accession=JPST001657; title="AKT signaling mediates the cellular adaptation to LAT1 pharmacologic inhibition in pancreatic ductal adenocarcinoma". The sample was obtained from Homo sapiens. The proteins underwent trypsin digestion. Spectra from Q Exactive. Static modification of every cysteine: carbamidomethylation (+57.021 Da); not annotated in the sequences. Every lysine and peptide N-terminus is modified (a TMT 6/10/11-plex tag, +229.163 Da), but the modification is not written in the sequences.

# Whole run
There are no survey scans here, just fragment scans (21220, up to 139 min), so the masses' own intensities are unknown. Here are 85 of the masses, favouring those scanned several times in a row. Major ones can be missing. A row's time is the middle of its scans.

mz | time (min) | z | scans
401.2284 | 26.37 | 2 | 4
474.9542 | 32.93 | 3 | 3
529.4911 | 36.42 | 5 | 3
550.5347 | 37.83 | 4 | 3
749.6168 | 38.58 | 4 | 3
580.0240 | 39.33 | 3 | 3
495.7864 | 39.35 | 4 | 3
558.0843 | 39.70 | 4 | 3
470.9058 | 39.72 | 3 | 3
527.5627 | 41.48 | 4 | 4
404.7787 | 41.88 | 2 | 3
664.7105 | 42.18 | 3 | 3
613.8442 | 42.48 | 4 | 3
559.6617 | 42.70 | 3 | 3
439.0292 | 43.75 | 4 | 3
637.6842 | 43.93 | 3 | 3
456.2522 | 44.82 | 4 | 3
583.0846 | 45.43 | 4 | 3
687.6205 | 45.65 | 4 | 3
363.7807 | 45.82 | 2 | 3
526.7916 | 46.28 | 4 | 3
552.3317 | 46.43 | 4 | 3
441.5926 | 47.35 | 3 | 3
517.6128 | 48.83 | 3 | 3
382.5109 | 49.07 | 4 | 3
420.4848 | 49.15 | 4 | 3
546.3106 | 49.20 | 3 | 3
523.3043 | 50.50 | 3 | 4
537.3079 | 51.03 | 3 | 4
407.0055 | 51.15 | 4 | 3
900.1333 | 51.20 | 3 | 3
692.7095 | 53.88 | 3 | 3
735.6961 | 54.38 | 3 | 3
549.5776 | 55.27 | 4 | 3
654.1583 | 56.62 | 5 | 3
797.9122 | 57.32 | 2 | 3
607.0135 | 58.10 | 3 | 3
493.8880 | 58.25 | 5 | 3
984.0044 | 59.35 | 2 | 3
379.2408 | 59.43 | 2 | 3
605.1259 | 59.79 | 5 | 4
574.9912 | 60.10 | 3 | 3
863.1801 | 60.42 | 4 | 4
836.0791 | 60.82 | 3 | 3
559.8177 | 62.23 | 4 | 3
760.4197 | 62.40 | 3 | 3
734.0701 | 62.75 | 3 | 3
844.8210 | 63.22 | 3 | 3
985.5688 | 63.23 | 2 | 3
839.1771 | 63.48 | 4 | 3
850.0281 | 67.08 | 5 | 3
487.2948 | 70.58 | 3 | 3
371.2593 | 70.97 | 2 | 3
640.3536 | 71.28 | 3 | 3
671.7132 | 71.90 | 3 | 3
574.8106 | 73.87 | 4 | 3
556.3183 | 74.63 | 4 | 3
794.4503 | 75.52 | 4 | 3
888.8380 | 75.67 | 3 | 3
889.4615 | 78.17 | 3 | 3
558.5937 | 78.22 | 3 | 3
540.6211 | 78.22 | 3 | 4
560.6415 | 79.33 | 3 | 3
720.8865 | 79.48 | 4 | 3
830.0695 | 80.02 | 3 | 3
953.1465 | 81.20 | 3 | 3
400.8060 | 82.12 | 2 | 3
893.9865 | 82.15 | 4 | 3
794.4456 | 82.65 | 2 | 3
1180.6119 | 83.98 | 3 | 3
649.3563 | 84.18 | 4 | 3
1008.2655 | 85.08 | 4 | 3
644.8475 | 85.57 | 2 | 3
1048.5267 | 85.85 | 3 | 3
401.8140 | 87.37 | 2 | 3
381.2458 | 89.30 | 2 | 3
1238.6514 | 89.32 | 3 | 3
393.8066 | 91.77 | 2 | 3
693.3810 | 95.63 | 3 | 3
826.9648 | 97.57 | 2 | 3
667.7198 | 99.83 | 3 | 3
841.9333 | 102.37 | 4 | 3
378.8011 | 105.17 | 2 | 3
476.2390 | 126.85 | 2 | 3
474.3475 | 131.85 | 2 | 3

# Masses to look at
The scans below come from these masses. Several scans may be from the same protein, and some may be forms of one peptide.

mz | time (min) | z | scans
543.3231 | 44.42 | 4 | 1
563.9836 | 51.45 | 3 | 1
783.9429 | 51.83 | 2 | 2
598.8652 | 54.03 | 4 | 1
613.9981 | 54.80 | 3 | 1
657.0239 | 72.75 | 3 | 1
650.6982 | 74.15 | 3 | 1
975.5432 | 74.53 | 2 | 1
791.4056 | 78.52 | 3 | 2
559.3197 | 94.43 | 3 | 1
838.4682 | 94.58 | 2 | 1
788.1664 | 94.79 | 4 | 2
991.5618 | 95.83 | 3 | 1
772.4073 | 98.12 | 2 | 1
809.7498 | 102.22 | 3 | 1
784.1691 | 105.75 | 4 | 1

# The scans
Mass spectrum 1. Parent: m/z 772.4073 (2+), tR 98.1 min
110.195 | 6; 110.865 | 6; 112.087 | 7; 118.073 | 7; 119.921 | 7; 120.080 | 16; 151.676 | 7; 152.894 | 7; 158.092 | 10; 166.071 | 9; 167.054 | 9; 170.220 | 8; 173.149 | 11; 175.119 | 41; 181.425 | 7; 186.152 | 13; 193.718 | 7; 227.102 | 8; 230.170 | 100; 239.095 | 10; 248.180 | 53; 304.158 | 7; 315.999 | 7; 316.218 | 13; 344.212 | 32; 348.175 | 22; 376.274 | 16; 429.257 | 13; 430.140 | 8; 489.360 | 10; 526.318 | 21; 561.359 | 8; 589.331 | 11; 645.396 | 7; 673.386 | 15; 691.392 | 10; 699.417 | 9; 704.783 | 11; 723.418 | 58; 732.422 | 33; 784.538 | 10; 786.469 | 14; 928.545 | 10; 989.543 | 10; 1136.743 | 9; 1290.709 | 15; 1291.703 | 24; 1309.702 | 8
Sequences that fit:
#1 NLS(ph)FIAALTER (confidence 99%)
Source protein: Protein phosphatase 1 regulatory subunit 3E (PPP1R3E, Q9H7J1)
Fragment annotation:
- 112.087: Imm-R-NH3
- 120.080: Imm-F
- 158.092: y1-NH3
- 175.119: y1
- 230.170: whole tag
- 304.158: y2
- 316.218: a1
- 344.212: b1
- 526.318: b3-H3PO4
- 589.331: y5
- 673.386: b4-H3PO4
- 723.418: prec-H3PO4^2
- 786.469: b5-H3PO4
- 928.545: b7-H3PO4
- 989.543: y9-H3PO4

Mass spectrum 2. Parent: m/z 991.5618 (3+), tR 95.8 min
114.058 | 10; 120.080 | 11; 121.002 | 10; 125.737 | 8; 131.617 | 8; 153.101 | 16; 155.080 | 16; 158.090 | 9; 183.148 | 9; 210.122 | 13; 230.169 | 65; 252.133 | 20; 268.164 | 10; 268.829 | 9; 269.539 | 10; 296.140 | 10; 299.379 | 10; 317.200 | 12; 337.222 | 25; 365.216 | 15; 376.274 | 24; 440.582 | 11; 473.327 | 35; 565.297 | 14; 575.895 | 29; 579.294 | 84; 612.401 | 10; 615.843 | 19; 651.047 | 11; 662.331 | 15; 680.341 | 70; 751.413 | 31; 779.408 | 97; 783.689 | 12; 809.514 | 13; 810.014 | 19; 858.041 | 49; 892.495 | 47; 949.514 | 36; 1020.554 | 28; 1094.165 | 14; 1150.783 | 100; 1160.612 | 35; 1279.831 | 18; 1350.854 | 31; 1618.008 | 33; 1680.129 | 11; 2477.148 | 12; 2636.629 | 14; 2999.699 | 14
Sequences that fit:
#1 SFDTVIGAGT(ph)PPGLAEPLLVVRPK (confidence 99%)
Source protein: Pecanex-like protein 3 (PCNX3, Q9H6A9)
Fragment annotation:
- 120.080: Imm-F
- 155.080: int PG
- 230.169: whole tag
- 252.133: int PPG
- 268.164: int PGL
- 317.200: b1
- 365.216: int PPGL
- 376.274: y1
- 473.327: y2
- 565.297: int PPGLAE
- 575.895: y8^2
- 579.294: b3
- 612.401: y3-NH3
- 662.331: b4-H2O
- 680.341: b4
- 751.413: a5
- 779.408: b5
- 809.514: y13^2
- 810.014: y13^2+i
- 858.041: y14^2
- 892.495: b6
- 949.514: b7
- 1020.554: b8
- 1150.783: y8
- 1160.612: b10-H3PO4
- 1279.831: y9
- 1350.854: y10
- 1618.008: y13

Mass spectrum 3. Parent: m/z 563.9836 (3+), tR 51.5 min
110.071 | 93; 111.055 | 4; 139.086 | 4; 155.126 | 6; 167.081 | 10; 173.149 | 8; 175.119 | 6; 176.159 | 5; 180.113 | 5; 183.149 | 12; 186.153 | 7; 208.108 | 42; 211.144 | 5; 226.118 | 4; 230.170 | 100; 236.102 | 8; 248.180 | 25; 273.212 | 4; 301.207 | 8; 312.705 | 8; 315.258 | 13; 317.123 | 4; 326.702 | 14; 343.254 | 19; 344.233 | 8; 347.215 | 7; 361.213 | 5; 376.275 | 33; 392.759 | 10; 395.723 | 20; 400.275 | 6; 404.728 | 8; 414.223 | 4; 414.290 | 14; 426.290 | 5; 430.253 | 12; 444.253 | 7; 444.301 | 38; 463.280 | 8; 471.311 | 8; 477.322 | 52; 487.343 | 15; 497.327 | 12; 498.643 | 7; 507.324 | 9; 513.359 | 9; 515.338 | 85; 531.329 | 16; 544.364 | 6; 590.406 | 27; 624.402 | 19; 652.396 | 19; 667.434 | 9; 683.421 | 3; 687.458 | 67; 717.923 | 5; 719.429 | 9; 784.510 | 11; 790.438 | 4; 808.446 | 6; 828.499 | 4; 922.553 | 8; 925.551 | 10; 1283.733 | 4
Sequences that fit:
#1 ITAHS(ph)SPPLTK (confidence 80%)
#2 ITAHSS(ph)PPLTK (confidence 15%)
Source protein: Probable JmjC domain-containing histone demethylation protein 2C (JMJD1C, Q15652)
Fragment annotation, taking the likeliest candidate:
- 110.071: Imm-H
- 183.149: int PL-CO
- 211.144: int PL
- 230.170: whole tag
- 315.258: a1
- 326.702: b4^2
- 343.254: b1
- 344.233: y4^2
- 361.213: b5-H3PO4^2
- 376.275: y1
- 392.759: y5^2
- 404.728: b6-H3PO4^2
- 426.290: b2-H2O
- 444.301: b2
- 477.322: y2
- 487.343: a3
- 497.327: b3-H2O
- 515.338: b3
- 590.406: y3
- 624.402: a4
- 652.396: b4
- 687.458: y4
- 784.510: y5
- 808.446: b6-H3PO4

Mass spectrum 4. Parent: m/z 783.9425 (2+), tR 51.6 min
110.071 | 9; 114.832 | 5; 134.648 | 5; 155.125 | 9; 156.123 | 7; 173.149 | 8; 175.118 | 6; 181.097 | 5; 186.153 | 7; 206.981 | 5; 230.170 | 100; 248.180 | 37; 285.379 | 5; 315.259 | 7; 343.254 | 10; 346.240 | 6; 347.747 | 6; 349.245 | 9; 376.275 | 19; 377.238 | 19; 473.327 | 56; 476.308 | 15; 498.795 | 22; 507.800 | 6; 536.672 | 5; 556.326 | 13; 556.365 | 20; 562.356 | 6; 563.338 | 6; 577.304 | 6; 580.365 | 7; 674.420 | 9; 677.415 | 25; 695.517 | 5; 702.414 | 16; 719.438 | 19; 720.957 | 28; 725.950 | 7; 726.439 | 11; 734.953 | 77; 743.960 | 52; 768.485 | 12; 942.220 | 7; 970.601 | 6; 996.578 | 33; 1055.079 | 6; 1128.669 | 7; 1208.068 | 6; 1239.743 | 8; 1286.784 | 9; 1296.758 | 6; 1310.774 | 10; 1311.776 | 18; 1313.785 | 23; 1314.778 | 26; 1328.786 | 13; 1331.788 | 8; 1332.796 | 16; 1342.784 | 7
Sequences that fit:
#1 FVSRPPT(ph)PK (confidence 99%)
Source protein: Probable JmjC domain-containing histone demethylation protein 2C (JMJD1C, Q15652)
Fragment annotation:
- 230.170: whole tag
- 349.245: a1
- 376.275: y1
- 377.238: b1
- 473.327: y2
- 476.308: b2
- 498.795: b7-H3PO4^2
- 556.365: y3-H3PO4
- 563.338: b3
- 702.414: b4-NH3
- 719.438: b4
- 734.953: prec-H3PO4^2
- 996.578: b7-H3PO4

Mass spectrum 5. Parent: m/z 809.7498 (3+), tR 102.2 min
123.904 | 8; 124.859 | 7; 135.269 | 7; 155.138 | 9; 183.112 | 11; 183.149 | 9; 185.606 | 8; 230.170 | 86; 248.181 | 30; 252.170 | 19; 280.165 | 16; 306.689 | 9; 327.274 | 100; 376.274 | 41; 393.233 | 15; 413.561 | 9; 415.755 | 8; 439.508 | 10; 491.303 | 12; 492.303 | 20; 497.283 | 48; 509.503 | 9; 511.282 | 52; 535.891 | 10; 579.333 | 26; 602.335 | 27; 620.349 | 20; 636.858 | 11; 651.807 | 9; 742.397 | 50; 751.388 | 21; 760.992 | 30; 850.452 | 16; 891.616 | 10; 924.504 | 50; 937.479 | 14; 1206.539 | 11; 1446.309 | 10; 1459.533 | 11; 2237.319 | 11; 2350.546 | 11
Sequences that fit:
#1 YVSYIS(ph)PLSAVSVMEDK picked at isotope +1 (confidence 99%)
Source protein: Probable JmjC domain-containing histone demethylation protein 2C (JMJD1C, Q15652)
Fragment annotation:
- 230.170: whole tag
- 376.274: y1
- 393.233: b1
- 491.303: y2
- 492.303: b2
- 579.333: b3
- 602.335: y3-H2O
- 620.349: y3
- 742.397: b4
- 751.388: y4
- 850.452: y5
- 924.504: b6-H3PO4
- 937.479: y6

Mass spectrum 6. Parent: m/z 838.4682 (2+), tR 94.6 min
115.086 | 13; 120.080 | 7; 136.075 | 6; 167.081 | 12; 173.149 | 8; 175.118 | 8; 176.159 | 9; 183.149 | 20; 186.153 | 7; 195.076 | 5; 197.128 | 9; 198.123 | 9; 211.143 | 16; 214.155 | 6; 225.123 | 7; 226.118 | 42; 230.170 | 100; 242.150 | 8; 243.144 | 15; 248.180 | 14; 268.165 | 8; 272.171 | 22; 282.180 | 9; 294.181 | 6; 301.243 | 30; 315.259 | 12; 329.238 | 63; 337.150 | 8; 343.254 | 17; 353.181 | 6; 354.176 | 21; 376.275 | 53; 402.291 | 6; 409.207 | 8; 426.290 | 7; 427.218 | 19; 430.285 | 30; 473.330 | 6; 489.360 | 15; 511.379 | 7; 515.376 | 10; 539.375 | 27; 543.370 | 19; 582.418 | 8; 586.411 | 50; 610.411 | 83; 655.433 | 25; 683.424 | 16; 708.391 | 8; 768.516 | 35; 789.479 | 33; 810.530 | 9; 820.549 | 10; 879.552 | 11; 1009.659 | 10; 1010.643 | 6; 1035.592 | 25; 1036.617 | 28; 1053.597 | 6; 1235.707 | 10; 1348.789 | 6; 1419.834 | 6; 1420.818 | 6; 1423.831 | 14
Sequences that fit:
#1 LSLPGLLSQVS(ph)PR (confidence 95%)
Source protein: Alsin (ALS2, Q96Q42)
Fragment annotation:
- 175.118: y1
- 230.170: whole tag
- 272.171: y2
- 315.259: a1
- 343.254: b1
- 402.291: a2
- 430.285: b2
- 515.376: a3
- 543.370: b3
- 789.479: prec-H3PO4^2
- 810.530: b6
- 1010.643: b8
- 1035.592: y10-H3PO4
- 1235.707: y12-H3PO4

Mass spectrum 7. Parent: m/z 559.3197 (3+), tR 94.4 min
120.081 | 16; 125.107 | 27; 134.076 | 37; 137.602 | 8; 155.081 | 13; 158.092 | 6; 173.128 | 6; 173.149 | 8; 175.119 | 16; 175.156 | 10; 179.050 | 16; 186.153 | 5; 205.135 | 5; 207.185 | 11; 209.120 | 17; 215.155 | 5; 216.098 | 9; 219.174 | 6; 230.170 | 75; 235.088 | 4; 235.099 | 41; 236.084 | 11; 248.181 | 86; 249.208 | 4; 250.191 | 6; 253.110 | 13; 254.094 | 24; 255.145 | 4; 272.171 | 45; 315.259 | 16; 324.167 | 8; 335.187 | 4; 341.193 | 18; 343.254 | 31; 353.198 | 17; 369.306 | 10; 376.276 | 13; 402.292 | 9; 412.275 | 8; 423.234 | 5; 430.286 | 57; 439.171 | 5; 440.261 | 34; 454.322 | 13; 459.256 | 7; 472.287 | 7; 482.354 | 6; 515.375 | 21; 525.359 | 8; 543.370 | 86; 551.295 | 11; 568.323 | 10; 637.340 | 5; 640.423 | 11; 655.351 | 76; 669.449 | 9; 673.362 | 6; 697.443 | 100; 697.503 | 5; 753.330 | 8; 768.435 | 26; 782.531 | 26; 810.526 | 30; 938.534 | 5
Same neutral mass as scan 6, in a different charge state and at about the same time. Shared peaks include scan 6's b1, b2, b3, b6, y1 and y2.
Sequences that fit:
#1 LSLPGLLSQVS(ph)PR (confidence 90%)
Source protein: Alsin (ALS2, Q96Q42)
Fragment annotation:
- 155.081: int PG
- 158.092: y1-NH3
- 175.119: y1
- 216.098: int SQ
- 230.170: whole tag
- 255.145: y2-NH3
- 272.171: y2
- 315.259: a1
- 341.193: y3-H3PO4
- 343.254: b1
- 402.292: a2
- 412.275: b2-H2O
- 430.286: b2
- 439.171: y3
- 440.261: y4-H3PO4
- 515.375: a3
- 525.359: b3-H2O
- 543.370: b3
- 568.323: y5-H3PO4
- 640.423: b4
- 655.351: y6-H3PO4
- 669.449: a5
- 697.443: b5
- 753.330: y6
- 768.435: y7-H3PO4
- 782.531: a6
- 810.526: b6
- 938.534: y9-H3PO4

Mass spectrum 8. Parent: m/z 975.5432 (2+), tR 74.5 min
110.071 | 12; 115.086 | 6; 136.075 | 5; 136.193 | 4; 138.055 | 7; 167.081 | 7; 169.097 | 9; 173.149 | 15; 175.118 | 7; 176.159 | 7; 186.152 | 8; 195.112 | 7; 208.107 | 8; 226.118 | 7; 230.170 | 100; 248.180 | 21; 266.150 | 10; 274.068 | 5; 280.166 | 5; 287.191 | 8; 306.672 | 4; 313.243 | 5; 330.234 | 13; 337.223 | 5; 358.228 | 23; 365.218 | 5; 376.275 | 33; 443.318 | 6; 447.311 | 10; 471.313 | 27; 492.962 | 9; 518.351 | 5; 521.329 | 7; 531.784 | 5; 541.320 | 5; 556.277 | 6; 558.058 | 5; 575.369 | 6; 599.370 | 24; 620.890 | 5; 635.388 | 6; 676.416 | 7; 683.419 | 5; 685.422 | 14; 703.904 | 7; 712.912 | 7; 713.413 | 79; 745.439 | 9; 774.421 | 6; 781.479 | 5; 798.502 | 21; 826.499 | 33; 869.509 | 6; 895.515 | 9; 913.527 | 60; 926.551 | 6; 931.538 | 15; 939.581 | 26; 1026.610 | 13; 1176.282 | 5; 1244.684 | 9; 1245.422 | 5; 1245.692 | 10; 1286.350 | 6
Sequences that fit:
#1 GALQNIIPAS(ph)TGAAK (confidence 95%)
Source protein: Glyceraldehyde-3-phosphate dehydrogenase (GAPDH, P04406)
Fragment annotation:
- 169.097: int PA
- 230.170: whole tag
- 287.191: b1
- 330.234: a2
- 358.228: b2
- 376.275: y1
- 443.318: a3
- 447.311: y2
- 471.313: b3
- 518.351: y3
- 575.369: y4
- 599.370: b4
- 676.416: y5
- 685.422: a5
- 713.413: b5
- 745.439: y6-H3PO4
- 798.502: a6
- 826.499: b6
- 913.527: y8-H3PO4
- 926.551: prec-H3PO4^2
- 939.581: b7
- 1026.610: y9-H3PO4

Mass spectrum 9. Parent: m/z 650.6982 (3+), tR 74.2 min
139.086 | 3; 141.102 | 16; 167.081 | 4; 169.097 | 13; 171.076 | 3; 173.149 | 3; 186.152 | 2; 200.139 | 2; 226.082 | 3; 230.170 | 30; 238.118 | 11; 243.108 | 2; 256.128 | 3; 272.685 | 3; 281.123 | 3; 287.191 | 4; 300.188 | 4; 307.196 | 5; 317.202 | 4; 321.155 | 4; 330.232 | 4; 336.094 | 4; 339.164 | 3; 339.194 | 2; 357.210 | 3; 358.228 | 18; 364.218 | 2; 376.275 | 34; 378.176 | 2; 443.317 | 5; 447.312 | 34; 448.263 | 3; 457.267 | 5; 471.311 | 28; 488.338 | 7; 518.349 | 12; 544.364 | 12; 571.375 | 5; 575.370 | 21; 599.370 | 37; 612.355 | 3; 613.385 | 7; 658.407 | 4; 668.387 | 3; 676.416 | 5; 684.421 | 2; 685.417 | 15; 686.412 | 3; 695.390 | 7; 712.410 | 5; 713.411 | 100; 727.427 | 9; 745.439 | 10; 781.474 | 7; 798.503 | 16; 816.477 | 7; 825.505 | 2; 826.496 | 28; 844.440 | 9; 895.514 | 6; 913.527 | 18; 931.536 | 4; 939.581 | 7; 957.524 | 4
Same neutral mass as scan 8, at another charge and at about the same time. Shared peaks include that scan's b5, b6, b7, y1, y2, y3, y4 and y5.
Sequences that fit:
#1 GALQNIIPAS(ph)TGAAK (confidence 90%)
#2 GALQNIIPAST(ph)GAAK (confidence 10%)
Source protein: Glyceraldehyde-3-phosphate dehydrogenase (GAPDH, P04406)
Fragment annotation, taking the likeliest candidate:
- 141.102: int PA-CO
- 169.097: int PA
- 230.170: whole tag
- 243.108: int QN
- 287.191: b1
- 330.232: a2
- 336.094: int PAS(ph)
- 358.228: b2
- 376.275: y1
- 443.317: a3
- 447.312: y2
- 457.267: y8-H3PO4^2
- 471.311: b3
- 518.349: y3
- 571.375: a4
- 575.370: y4
- 599.370: b4
- 658.407: y5-H2O
- 676.416: y5
- 685.417: a5
- 713.411: b5
- 745.439: y6-H3PO4
- 798.503: a6
- 816.477: y7-H3PO4
- 826.496: b6
- 913.527: y8-H3PO4
- 939.581: b7

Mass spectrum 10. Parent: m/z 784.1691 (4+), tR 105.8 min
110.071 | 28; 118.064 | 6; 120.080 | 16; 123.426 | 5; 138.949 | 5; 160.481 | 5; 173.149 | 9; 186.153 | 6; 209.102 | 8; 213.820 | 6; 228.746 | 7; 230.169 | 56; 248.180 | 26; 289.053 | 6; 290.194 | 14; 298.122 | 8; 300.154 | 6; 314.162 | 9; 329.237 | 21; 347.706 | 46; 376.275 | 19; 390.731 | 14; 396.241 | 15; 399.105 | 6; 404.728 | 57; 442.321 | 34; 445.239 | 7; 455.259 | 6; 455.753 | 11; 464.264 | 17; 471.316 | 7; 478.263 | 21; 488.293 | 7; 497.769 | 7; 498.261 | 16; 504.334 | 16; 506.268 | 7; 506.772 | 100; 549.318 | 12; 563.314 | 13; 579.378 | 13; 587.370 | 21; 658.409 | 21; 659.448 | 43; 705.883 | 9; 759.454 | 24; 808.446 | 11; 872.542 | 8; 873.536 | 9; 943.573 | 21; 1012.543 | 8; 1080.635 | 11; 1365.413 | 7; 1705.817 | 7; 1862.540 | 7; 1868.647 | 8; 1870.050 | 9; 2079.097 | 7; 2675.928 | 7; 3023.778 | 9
Sequences that fit:
#1 VIHDNFGIVEGLMTTVHAITAT(ph)QK (confidence 99%)
Source protein: Glyceraldehyde-3-phosphate dehydrogenase (GAPDH, P04406)
Fragment annotation:
- 110.071: Imm-H
- 120.080: Imm-F
- 209.102: int HA
- 230.169: whole tag
- 290.194: b3^2
- 300.154: int EGL
- 329.237: b1
- 347.706: b4^2
- 376.275: y1
- 404.728: b5^2
- 442.321: b2
- 478.263: b6^2
- 497.769: b7-H2O^2
- 498.261: b7-NH3^2
- 504.334: y2
- 506.772: b7^2
- 563.314: b8^2
- 579.378: b3
- 587.370: y3-H3PO4
- 658.409: y4-H3PO4
- 705.883: b11^2
- 759.454: y5-H3PO4
- 808.446: b5
- 872.542: y6-H3PO4
- 943.573: y7-H3PO4
- 1012.543: b7
- 1080.635: y8-H3PO4

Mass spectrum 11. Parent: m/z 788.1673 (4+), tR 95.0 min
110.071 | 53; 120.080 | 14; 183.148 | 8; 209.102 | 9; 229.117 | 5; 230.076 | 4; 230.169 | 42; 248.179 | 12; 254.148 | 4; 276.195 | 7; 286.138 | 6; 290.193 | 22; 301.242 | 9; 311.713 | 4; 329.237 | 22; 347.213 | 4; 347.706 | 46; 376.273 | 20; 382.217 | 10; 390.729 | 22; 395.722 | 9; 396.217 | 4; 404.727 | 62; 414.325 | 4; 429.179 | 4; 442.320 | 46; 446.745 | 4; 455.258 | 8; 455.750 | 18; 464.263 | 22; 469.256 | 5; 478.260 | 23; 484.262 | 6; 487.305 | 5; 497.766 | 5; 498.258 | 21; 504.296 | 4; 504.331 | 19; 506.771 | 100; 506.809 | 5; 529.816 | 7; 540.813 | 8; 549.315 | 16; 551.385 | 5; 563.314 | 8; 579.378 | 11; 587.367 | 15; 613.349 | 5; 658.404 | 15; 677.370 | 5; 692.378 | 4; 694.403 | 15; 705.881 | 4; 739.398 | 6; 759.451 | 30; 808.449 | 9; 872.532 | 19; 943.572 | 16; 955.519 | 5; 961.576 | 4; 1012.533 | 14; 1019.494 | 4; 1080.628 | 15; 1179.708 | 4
Against scan 10, this peptide measures about 15.99 Da heavier. Shared peaks include scan 10's b5^2, b6^2, b7, b7^2, b8^2, b11^2, y1 and y2.
Sequences that fit:
#1 VIHDNFGIVEGLM(ox)TTVHAITAT(ph)QK (confidence 98%)
Source protein: Glyceraldehyde-3-phosphate dehydrogenase (GAPDH, P04406)
Fragment annotation:
- 110.071: Imm-H
- 120.080: Imm-F
- 209.102: int HA
- 229.117: int VE
- 230.076: int DN
- 230.169: whole tag
- 286.138: int VEG
- 290.193: b3^2
- 301.242: a1
- 329.237: b1
- 347.706: b4^2
- 376.273: y1
- 395.722: b5-H2O^2
- 396.217: b5-NH3^2
- 404.727: b5^2
- 414.325: a2
- 442.320: b2
- 469.256: b6-H2O^2
- 478.260: b6^2
- 487.305: y2-NH3
- 497.766: b7-H2O^2
- 498.258: b7-NH3^2
- 504.331: y2
- 506.771: b7^2
- 540.813: y8-H3PO4^2
- 551.385: a3
- 563.314: b8^2
- 579.378: b3
- 587.367: y3-H3PO4
- 658.404: y4-H3PO4
- 677.370: b10^2
- 694.403: b4
- 705.881: b11^2
- 759.451: y5-H3PO4
- 808.449: b5
- 872.532: y6-H3PO4
- 943.572: y7-H3PO4
- 955.519: b6
- 1012.533: b7
- 1080.628: y8-H3PO4
- 1179.708: y9-H3PO4

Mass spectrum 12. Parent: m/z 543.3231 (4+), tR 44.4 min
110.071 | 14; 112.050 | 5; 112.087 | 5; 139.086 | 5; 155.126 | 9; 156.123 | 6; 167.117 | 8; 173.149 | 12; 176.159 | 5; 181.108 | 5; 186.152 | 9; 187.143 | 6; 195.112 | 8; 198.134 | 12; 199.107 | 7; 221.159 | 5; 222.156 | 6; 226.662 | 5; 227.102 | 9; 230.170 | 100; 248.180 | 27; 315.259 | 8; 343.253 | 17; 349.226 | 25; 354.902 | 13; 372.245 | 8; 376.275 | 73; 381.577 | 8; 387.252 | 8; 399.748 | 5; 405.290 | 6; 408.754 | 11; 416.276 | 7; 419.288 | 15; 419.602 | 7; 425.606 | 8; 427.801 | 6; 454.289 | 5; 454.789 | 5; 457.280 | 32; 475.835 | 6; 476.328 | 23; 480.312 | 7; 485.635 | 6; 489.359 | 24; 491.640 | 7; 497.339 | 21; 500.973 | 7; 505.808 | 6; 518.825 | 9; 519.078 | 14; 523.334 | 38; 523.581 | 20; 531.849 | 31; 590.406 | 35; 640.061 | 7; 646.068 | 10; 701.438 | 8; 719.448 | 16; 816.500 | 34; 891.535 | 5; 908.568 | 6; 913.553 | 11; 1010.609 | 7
Sequences that fit:
#1 LHKRS(ph)PPPETIK (confidence 99%)
Source protein: Probable JmjC domain-containing histone demethylation protein 2C (JMJD1C, Q15652)
Fragment annotation:
- 110.071: Imm-H
- 112.087: Imm-R-NH3
- 167.117: int PP-CO
- 195.112: int PP
- 199.107: int PE-CO
- 227.102: int PE
- 230.170: whole tag
- 315.259: a1
- 343.253: b1
- 376.275: y1
- 399.748: y5-H2O^2
- 408.754: y5^2
- 419.288: b3^2
- 457.280: y6^2
- 480.312: b2
- 489.359: y2
- 497.339: b4^2
- 505.808: y7^2
- 518.825: prec-H3PO4^4
- 519.078: prec-H3PO4^4+i
- 531.849: b5-H3PO4^2
- 590.406: y3
- 701.438: y4-H2O
- 719.448: y4
- 816.500: y5
- 913.553: y6
- 1010.609: y7

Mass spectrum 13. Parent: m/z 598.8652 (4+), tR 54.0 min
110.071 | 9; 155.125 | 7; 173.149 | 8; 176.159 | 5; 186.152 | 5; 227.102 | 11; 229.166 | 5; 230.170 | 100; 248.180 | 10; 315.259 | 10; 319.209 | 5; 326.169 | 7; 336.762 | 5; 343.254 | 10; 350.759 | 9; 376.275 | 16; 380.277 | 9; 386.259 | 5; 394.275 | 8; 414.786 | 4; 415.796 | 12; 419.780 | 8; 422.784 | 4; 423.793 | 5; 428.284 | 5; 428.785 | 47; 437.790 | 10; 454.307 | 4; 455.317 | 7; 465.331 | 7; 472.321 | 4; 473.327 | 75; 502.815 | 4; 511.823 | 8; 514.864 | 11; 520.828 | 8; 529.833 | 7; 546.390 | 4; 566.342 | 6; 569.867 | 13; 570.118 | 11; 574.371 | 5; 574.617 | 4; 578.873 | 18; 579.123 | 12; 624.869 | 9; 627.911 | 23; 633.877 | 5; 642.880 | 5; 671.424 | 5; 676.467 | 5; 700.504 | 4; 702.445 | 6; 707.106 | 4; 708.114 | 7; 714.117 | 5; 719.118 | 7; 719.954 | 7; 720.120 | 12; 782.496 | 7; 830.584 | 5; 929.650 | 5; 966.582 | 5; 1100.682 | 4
Sequences that fit:
#1 IKSS(ph)PSPEVVKPK (confidence 95%)
Source protein: Probable JmjC domain-containing histone demethylation protein 2C (JMJD1C, Q15652)
Fragment annotation:
- 227.102: int PE
- 230.170: whole tag
- 315.259: a1
- 326.169: int PEV
- 343.254: b1
- 350.759: b2^2
- 376.275: y1
- 394.275: b3^2
- 415.796: y3^2
- 428.785: b4-H3PO4^2
- 455.317: y2-H2O
- 465.331: y4^2
- 473.327: y2
- 514.864: y5^2
- 520.828: b6-H3PO4^2
- 574.371: prec-H3PO4^4
- 574.617: prec-H3PO4^4+i
- 627.911: y7^2
- 633.877: b8-H3PO4^2
- 671.424: y8^2
- 700.504: b2
- 719.954: y9^2
- 782.496: int PEVVK
- 830.584: y3
- 929.650: y4

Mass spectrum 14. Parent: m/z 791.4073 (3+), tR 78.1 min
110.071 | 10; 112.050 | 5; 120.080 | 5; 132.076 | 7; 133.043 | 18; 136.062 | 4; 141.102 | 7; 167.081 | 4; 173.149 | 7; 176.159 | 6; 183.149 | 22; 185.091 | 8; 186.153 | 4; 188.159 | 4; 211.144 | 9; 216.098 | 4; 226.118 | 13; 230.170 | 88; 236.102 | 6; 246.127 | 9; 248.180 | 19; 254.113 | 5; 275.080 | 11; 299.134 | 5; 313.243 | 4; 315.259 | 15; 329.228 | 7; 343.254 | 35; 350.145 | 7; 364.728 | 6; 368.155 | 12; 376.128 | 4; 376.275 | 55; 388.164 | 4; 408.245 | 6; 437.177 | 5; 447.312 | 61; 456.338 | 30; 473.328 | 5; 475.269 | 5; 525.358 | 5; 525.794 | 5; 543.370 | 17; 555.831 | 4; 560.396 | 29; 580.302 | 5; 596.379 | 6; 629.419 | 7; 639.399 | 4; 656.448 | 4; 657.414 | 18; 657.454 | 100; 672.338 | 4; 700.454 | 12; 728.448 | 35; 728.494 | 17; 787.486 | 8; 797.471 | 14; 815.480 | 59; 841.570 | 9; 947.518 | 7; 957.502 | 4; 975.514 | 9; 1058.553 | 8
Sequences that fit:
#1 IISNASCT(ph)TNCLAPLAK (confidence 60%)
#2 IISNASCTT(ph)NCLAPLAK (confidence 35%)
Source protein: Glyceraldehyde-3-phosphate dehydrogenase (GAPDH, P04406)
Fragment annotation, taking the likeliest candidate:
- 133.043: Imm-C(cam)
- 183.149: int PL-CO
- 211.144: int PL
- 216.098: int TN
- 230.170: whole tag
- 275.080: int NC
- 315.259: a1
- 329.228: y4^2
- 343.254: b1
- 376.128: int TNC
- 376.275: y1
- 388.164: int NCL
- 447.312: y2
- 456.338: b2
- 525.358: b3-H2O
- 543.370: b3
- 560.396: y3
- 629.419: a4
- 639.399: b4-H2O
- 657.414: b4
- 657.454: y4
- 700.454: a5
- 728.448: b5
- 787.486: a6
- 797.471: b6-H2O
- 815.480: b6
- 841.570: y6
- 947.518: a7
- 957.502: b7-H2O
- 975.514: b7
- 1058.553: b8-H3PO4

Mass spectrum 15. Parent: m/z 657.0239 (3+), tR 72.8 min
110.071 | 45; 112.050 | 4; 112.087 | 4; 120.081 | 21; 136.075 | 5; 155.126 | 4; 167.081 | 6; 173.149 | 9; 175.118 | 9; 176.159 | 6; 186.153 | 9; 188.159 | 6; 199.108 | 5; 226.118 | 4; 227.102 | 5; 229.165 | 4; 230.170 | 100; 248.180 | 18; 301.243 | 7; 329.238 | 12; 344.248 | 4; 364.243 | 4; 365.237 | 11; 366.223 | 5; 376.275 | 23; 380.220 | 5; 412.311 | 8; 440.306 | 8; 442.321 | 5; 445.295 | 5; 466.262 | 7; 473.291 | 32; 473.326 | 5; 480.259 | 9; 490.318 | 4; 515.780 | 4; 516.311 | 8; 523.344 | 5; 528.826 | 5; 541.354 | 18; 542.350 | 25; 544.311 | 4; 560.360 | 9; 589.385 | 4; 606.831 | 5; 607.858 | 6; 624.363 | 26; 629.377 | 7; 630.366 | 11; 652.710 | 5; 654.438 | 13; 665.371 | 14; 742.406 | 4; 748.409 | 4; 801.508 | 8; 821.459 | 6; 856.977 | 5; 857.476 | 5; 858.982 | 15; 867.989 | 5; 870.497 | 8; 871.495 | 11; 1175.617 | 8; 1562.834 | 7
Sequences that fit:
#1 PITIFQERDPS(ph)K (confidence 99%)
Source protein: Glyceraldehyde-3-phosphate dehydrogenase (GAPDH, P04406)
Fragment annotation:
- 112.087: Imm-R-NH3
- 120.081: Imm-F
- 230.170: whole tag
- 376.275: y1
- 412.311: a2
- 440.306: b2
- 445.295: y2-H3PO4
- 523.344: b3-H2O
- 541.354: b3
- 542.350: y3-H3PO4
- 607.858: b8^2
- 624.363: prec-H3PO4^3
- 654.438: b4
- 665.371: b9^2
- 748.409: b11-H3PO4^2
- 801.508: b5

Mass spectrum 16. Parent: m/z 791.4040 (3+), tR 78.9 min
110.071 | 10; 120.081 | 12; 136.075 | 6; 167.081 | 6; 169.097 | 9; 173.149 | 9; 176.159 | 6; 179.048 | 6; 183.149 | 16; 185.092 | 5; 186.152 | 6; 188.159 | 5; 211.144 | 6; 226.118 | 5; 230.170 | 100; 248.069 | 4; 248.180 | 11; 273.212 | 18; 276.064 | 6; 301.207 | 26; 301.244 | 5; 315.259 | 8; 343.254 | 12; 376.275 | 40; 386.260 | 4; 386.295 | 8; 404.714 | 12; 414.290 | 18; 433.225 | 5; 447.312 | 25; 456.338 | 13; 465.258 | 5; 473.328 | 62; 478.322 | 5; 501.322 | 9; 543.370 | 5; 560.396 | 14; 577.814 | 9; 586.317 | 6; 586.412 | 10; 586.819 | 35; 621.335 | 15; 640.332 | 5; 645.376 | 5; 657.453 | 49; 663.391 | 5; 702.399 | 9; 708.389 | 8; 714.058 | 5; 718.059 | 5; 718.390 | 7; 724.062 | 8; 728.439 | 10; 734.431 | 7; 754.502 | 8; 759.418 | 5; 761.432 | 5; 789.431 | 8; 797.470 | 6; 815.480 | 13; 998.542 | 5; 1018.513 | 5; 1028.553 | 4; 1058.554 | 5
Sequences that fit:
#1 IISNASCT(ph)TNCLAPLAK (confidence 60%)
#2 IISNASCTT(ph)NCLAPLAK (confidence 25%)
Source protein: Glyceraldehyde-3-phosphate dehydrogenase (GAPDH, P04406)
Fragment annotation, taking the likeliest candidate:
- 230.170: whole tag
- 315.259: a1
- 343.254: b1
- 376.275: y1
- 447.312: y2
- 456.338: b2
- 543.370: b3
- 560.396: y3
- 657.453: y4
- 797.470: b6-H2O
- 815.480: b6
- 1058.554: b8-H3PO4

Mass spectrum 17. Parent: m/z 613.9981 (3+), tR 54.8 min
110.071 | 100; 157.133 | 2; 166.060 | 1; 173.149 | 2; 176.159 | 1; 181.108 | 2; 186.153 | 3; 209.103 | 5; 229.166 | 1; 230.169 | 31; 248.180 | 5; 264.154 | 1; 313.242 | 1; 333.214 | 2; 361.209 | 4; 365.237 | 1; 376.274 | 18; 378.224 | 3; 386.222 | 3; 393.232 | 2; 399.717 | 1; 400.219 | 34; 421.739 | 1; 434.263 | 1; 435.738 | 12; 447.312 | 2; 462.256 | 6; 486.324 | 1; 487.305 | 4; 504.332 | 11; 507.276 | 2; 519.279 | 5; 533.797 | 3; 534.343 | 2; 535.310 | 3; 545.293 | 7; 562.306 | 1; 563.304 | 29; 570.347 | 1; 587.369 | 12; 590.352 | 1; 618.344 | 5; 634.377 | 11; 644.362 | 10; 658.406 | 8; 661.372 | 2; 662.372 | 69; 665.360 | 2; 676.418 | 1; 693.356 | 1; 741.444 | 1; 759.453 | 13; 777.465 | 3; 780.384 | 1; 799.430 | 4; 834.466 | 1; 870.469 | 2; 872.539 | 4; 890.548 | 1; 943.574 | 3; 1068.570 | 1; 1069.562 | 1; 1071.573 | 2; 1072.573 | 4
Sequences that fit:
#1 MTTVHAIT(ph)ATQK (confidence 85%)
#2 MTTVHAITAT(ph)QK (confidence 15%)
Source protein: Glyceraldehyde-3-phosphate dehydrogenase (GAPDH, P04406)
Fragment annotation, taking the likeliest candidate:
- 110.071: Imm-H
- 181.108: int HA-CO
- 209.103: int HA
- 230.169: whole tag
- 333.214: a1
- 361.209: b1
- 376.274: y1
- 400.219: b5^2
- 434.263: a2
- 435.738: b6^2
- 462.256: b2
- 486.324: y2-H2O
- 487.305: y2-NH3
- 504.332: y2
- 533.797: b8-H3PO4^2
- 535.310: a3
- 545.293: b3-H2O
- 563.304: b3
- 587.369: y3-H2O
- 590.352: y9-H3PO4^2
- 634.377: a4
- 644.362: b4-H2O
- 658.406: y4-H2O
- 662.372: b4
- 676.418: y4
- 759.453: y5-H3PO4
- 799.430: b5
- 870.469: b6
- 872.539: y6-H3PO4
- 943.574: y7-H3PO4

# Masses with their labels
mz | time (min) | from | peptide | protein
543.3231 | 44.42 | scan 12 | LHKRS(ph)PPPETIK | JMJD1C
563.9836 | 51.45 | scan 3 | ITAHS(ph)SPPLTK (site uncertain) | JMJD1C
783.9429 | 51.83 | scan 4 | FVSRPPT(ph)PK | JMJD1C
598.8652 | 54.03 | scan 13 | IKSS(ph)PSPEVVKPK | JMJD1C
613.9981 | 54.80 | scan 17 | MTTVHAIT(ph)ATQK (site uncertain) | GAPDH
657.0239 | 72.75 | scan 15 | PITIFQERDPS(ph)K | GAPDH
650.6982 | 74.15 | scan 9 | GALQNIIPAS(ph)TGAAK (site uncertain) | GAPDH
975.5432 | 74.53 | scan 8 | GALQNIIPAS(ph)TGAAK | GAPDH
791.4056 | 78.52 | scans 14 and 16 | IISNASCT(ph)TNCLAPLAK (site uncertain) | GAPDH
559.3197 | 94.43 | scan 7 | LSLPGLLSQVS(ph)PR | ALS2
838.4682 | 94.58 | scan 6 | LSLPGLLSQVS(ph)PR | ALS2
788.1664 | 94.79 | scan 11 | VIHDNFGIVEGLM(ox)TTVHAITAT(ph)QK | GAPDH
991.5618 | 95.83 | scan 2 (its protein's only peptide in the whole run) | SFDTVIGAGT(ph)PPGLAEPLLVVRPK | PCNX3 (rests on one peptide)
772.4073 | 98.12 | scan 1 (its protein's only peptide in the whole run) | NLS(ph)FIAALTER | PPP1R3E (rests on one peptide)
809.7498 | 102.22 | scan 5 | YVSYIS(ph)PLSAVSVMEDK picked at isotope +1 | JMJD1C
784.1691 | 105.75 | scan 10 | VIHDNFGIVEGLMTTVHAITAT(ph)QK | GAPDH

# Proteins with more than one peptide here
- Scans 3, 4, 5, 12 and 13: 5 peptides of Probable JmjC domain-containing histone demethylation protein 2C (JMJD1C, Q15652). These scans cover residues 499-507, 596-624, 636-648 and 938-948 of its 2540 residues.
- Scans 8, 9, 10, 11, 14, 15, 16 and 17: 5 peptides of Glyceraldehyde-3-phosphate dehydrogenase (GAPDH, P04406). These scans cover residues 73-84, 146-186 and 201-215 of its 335 residues.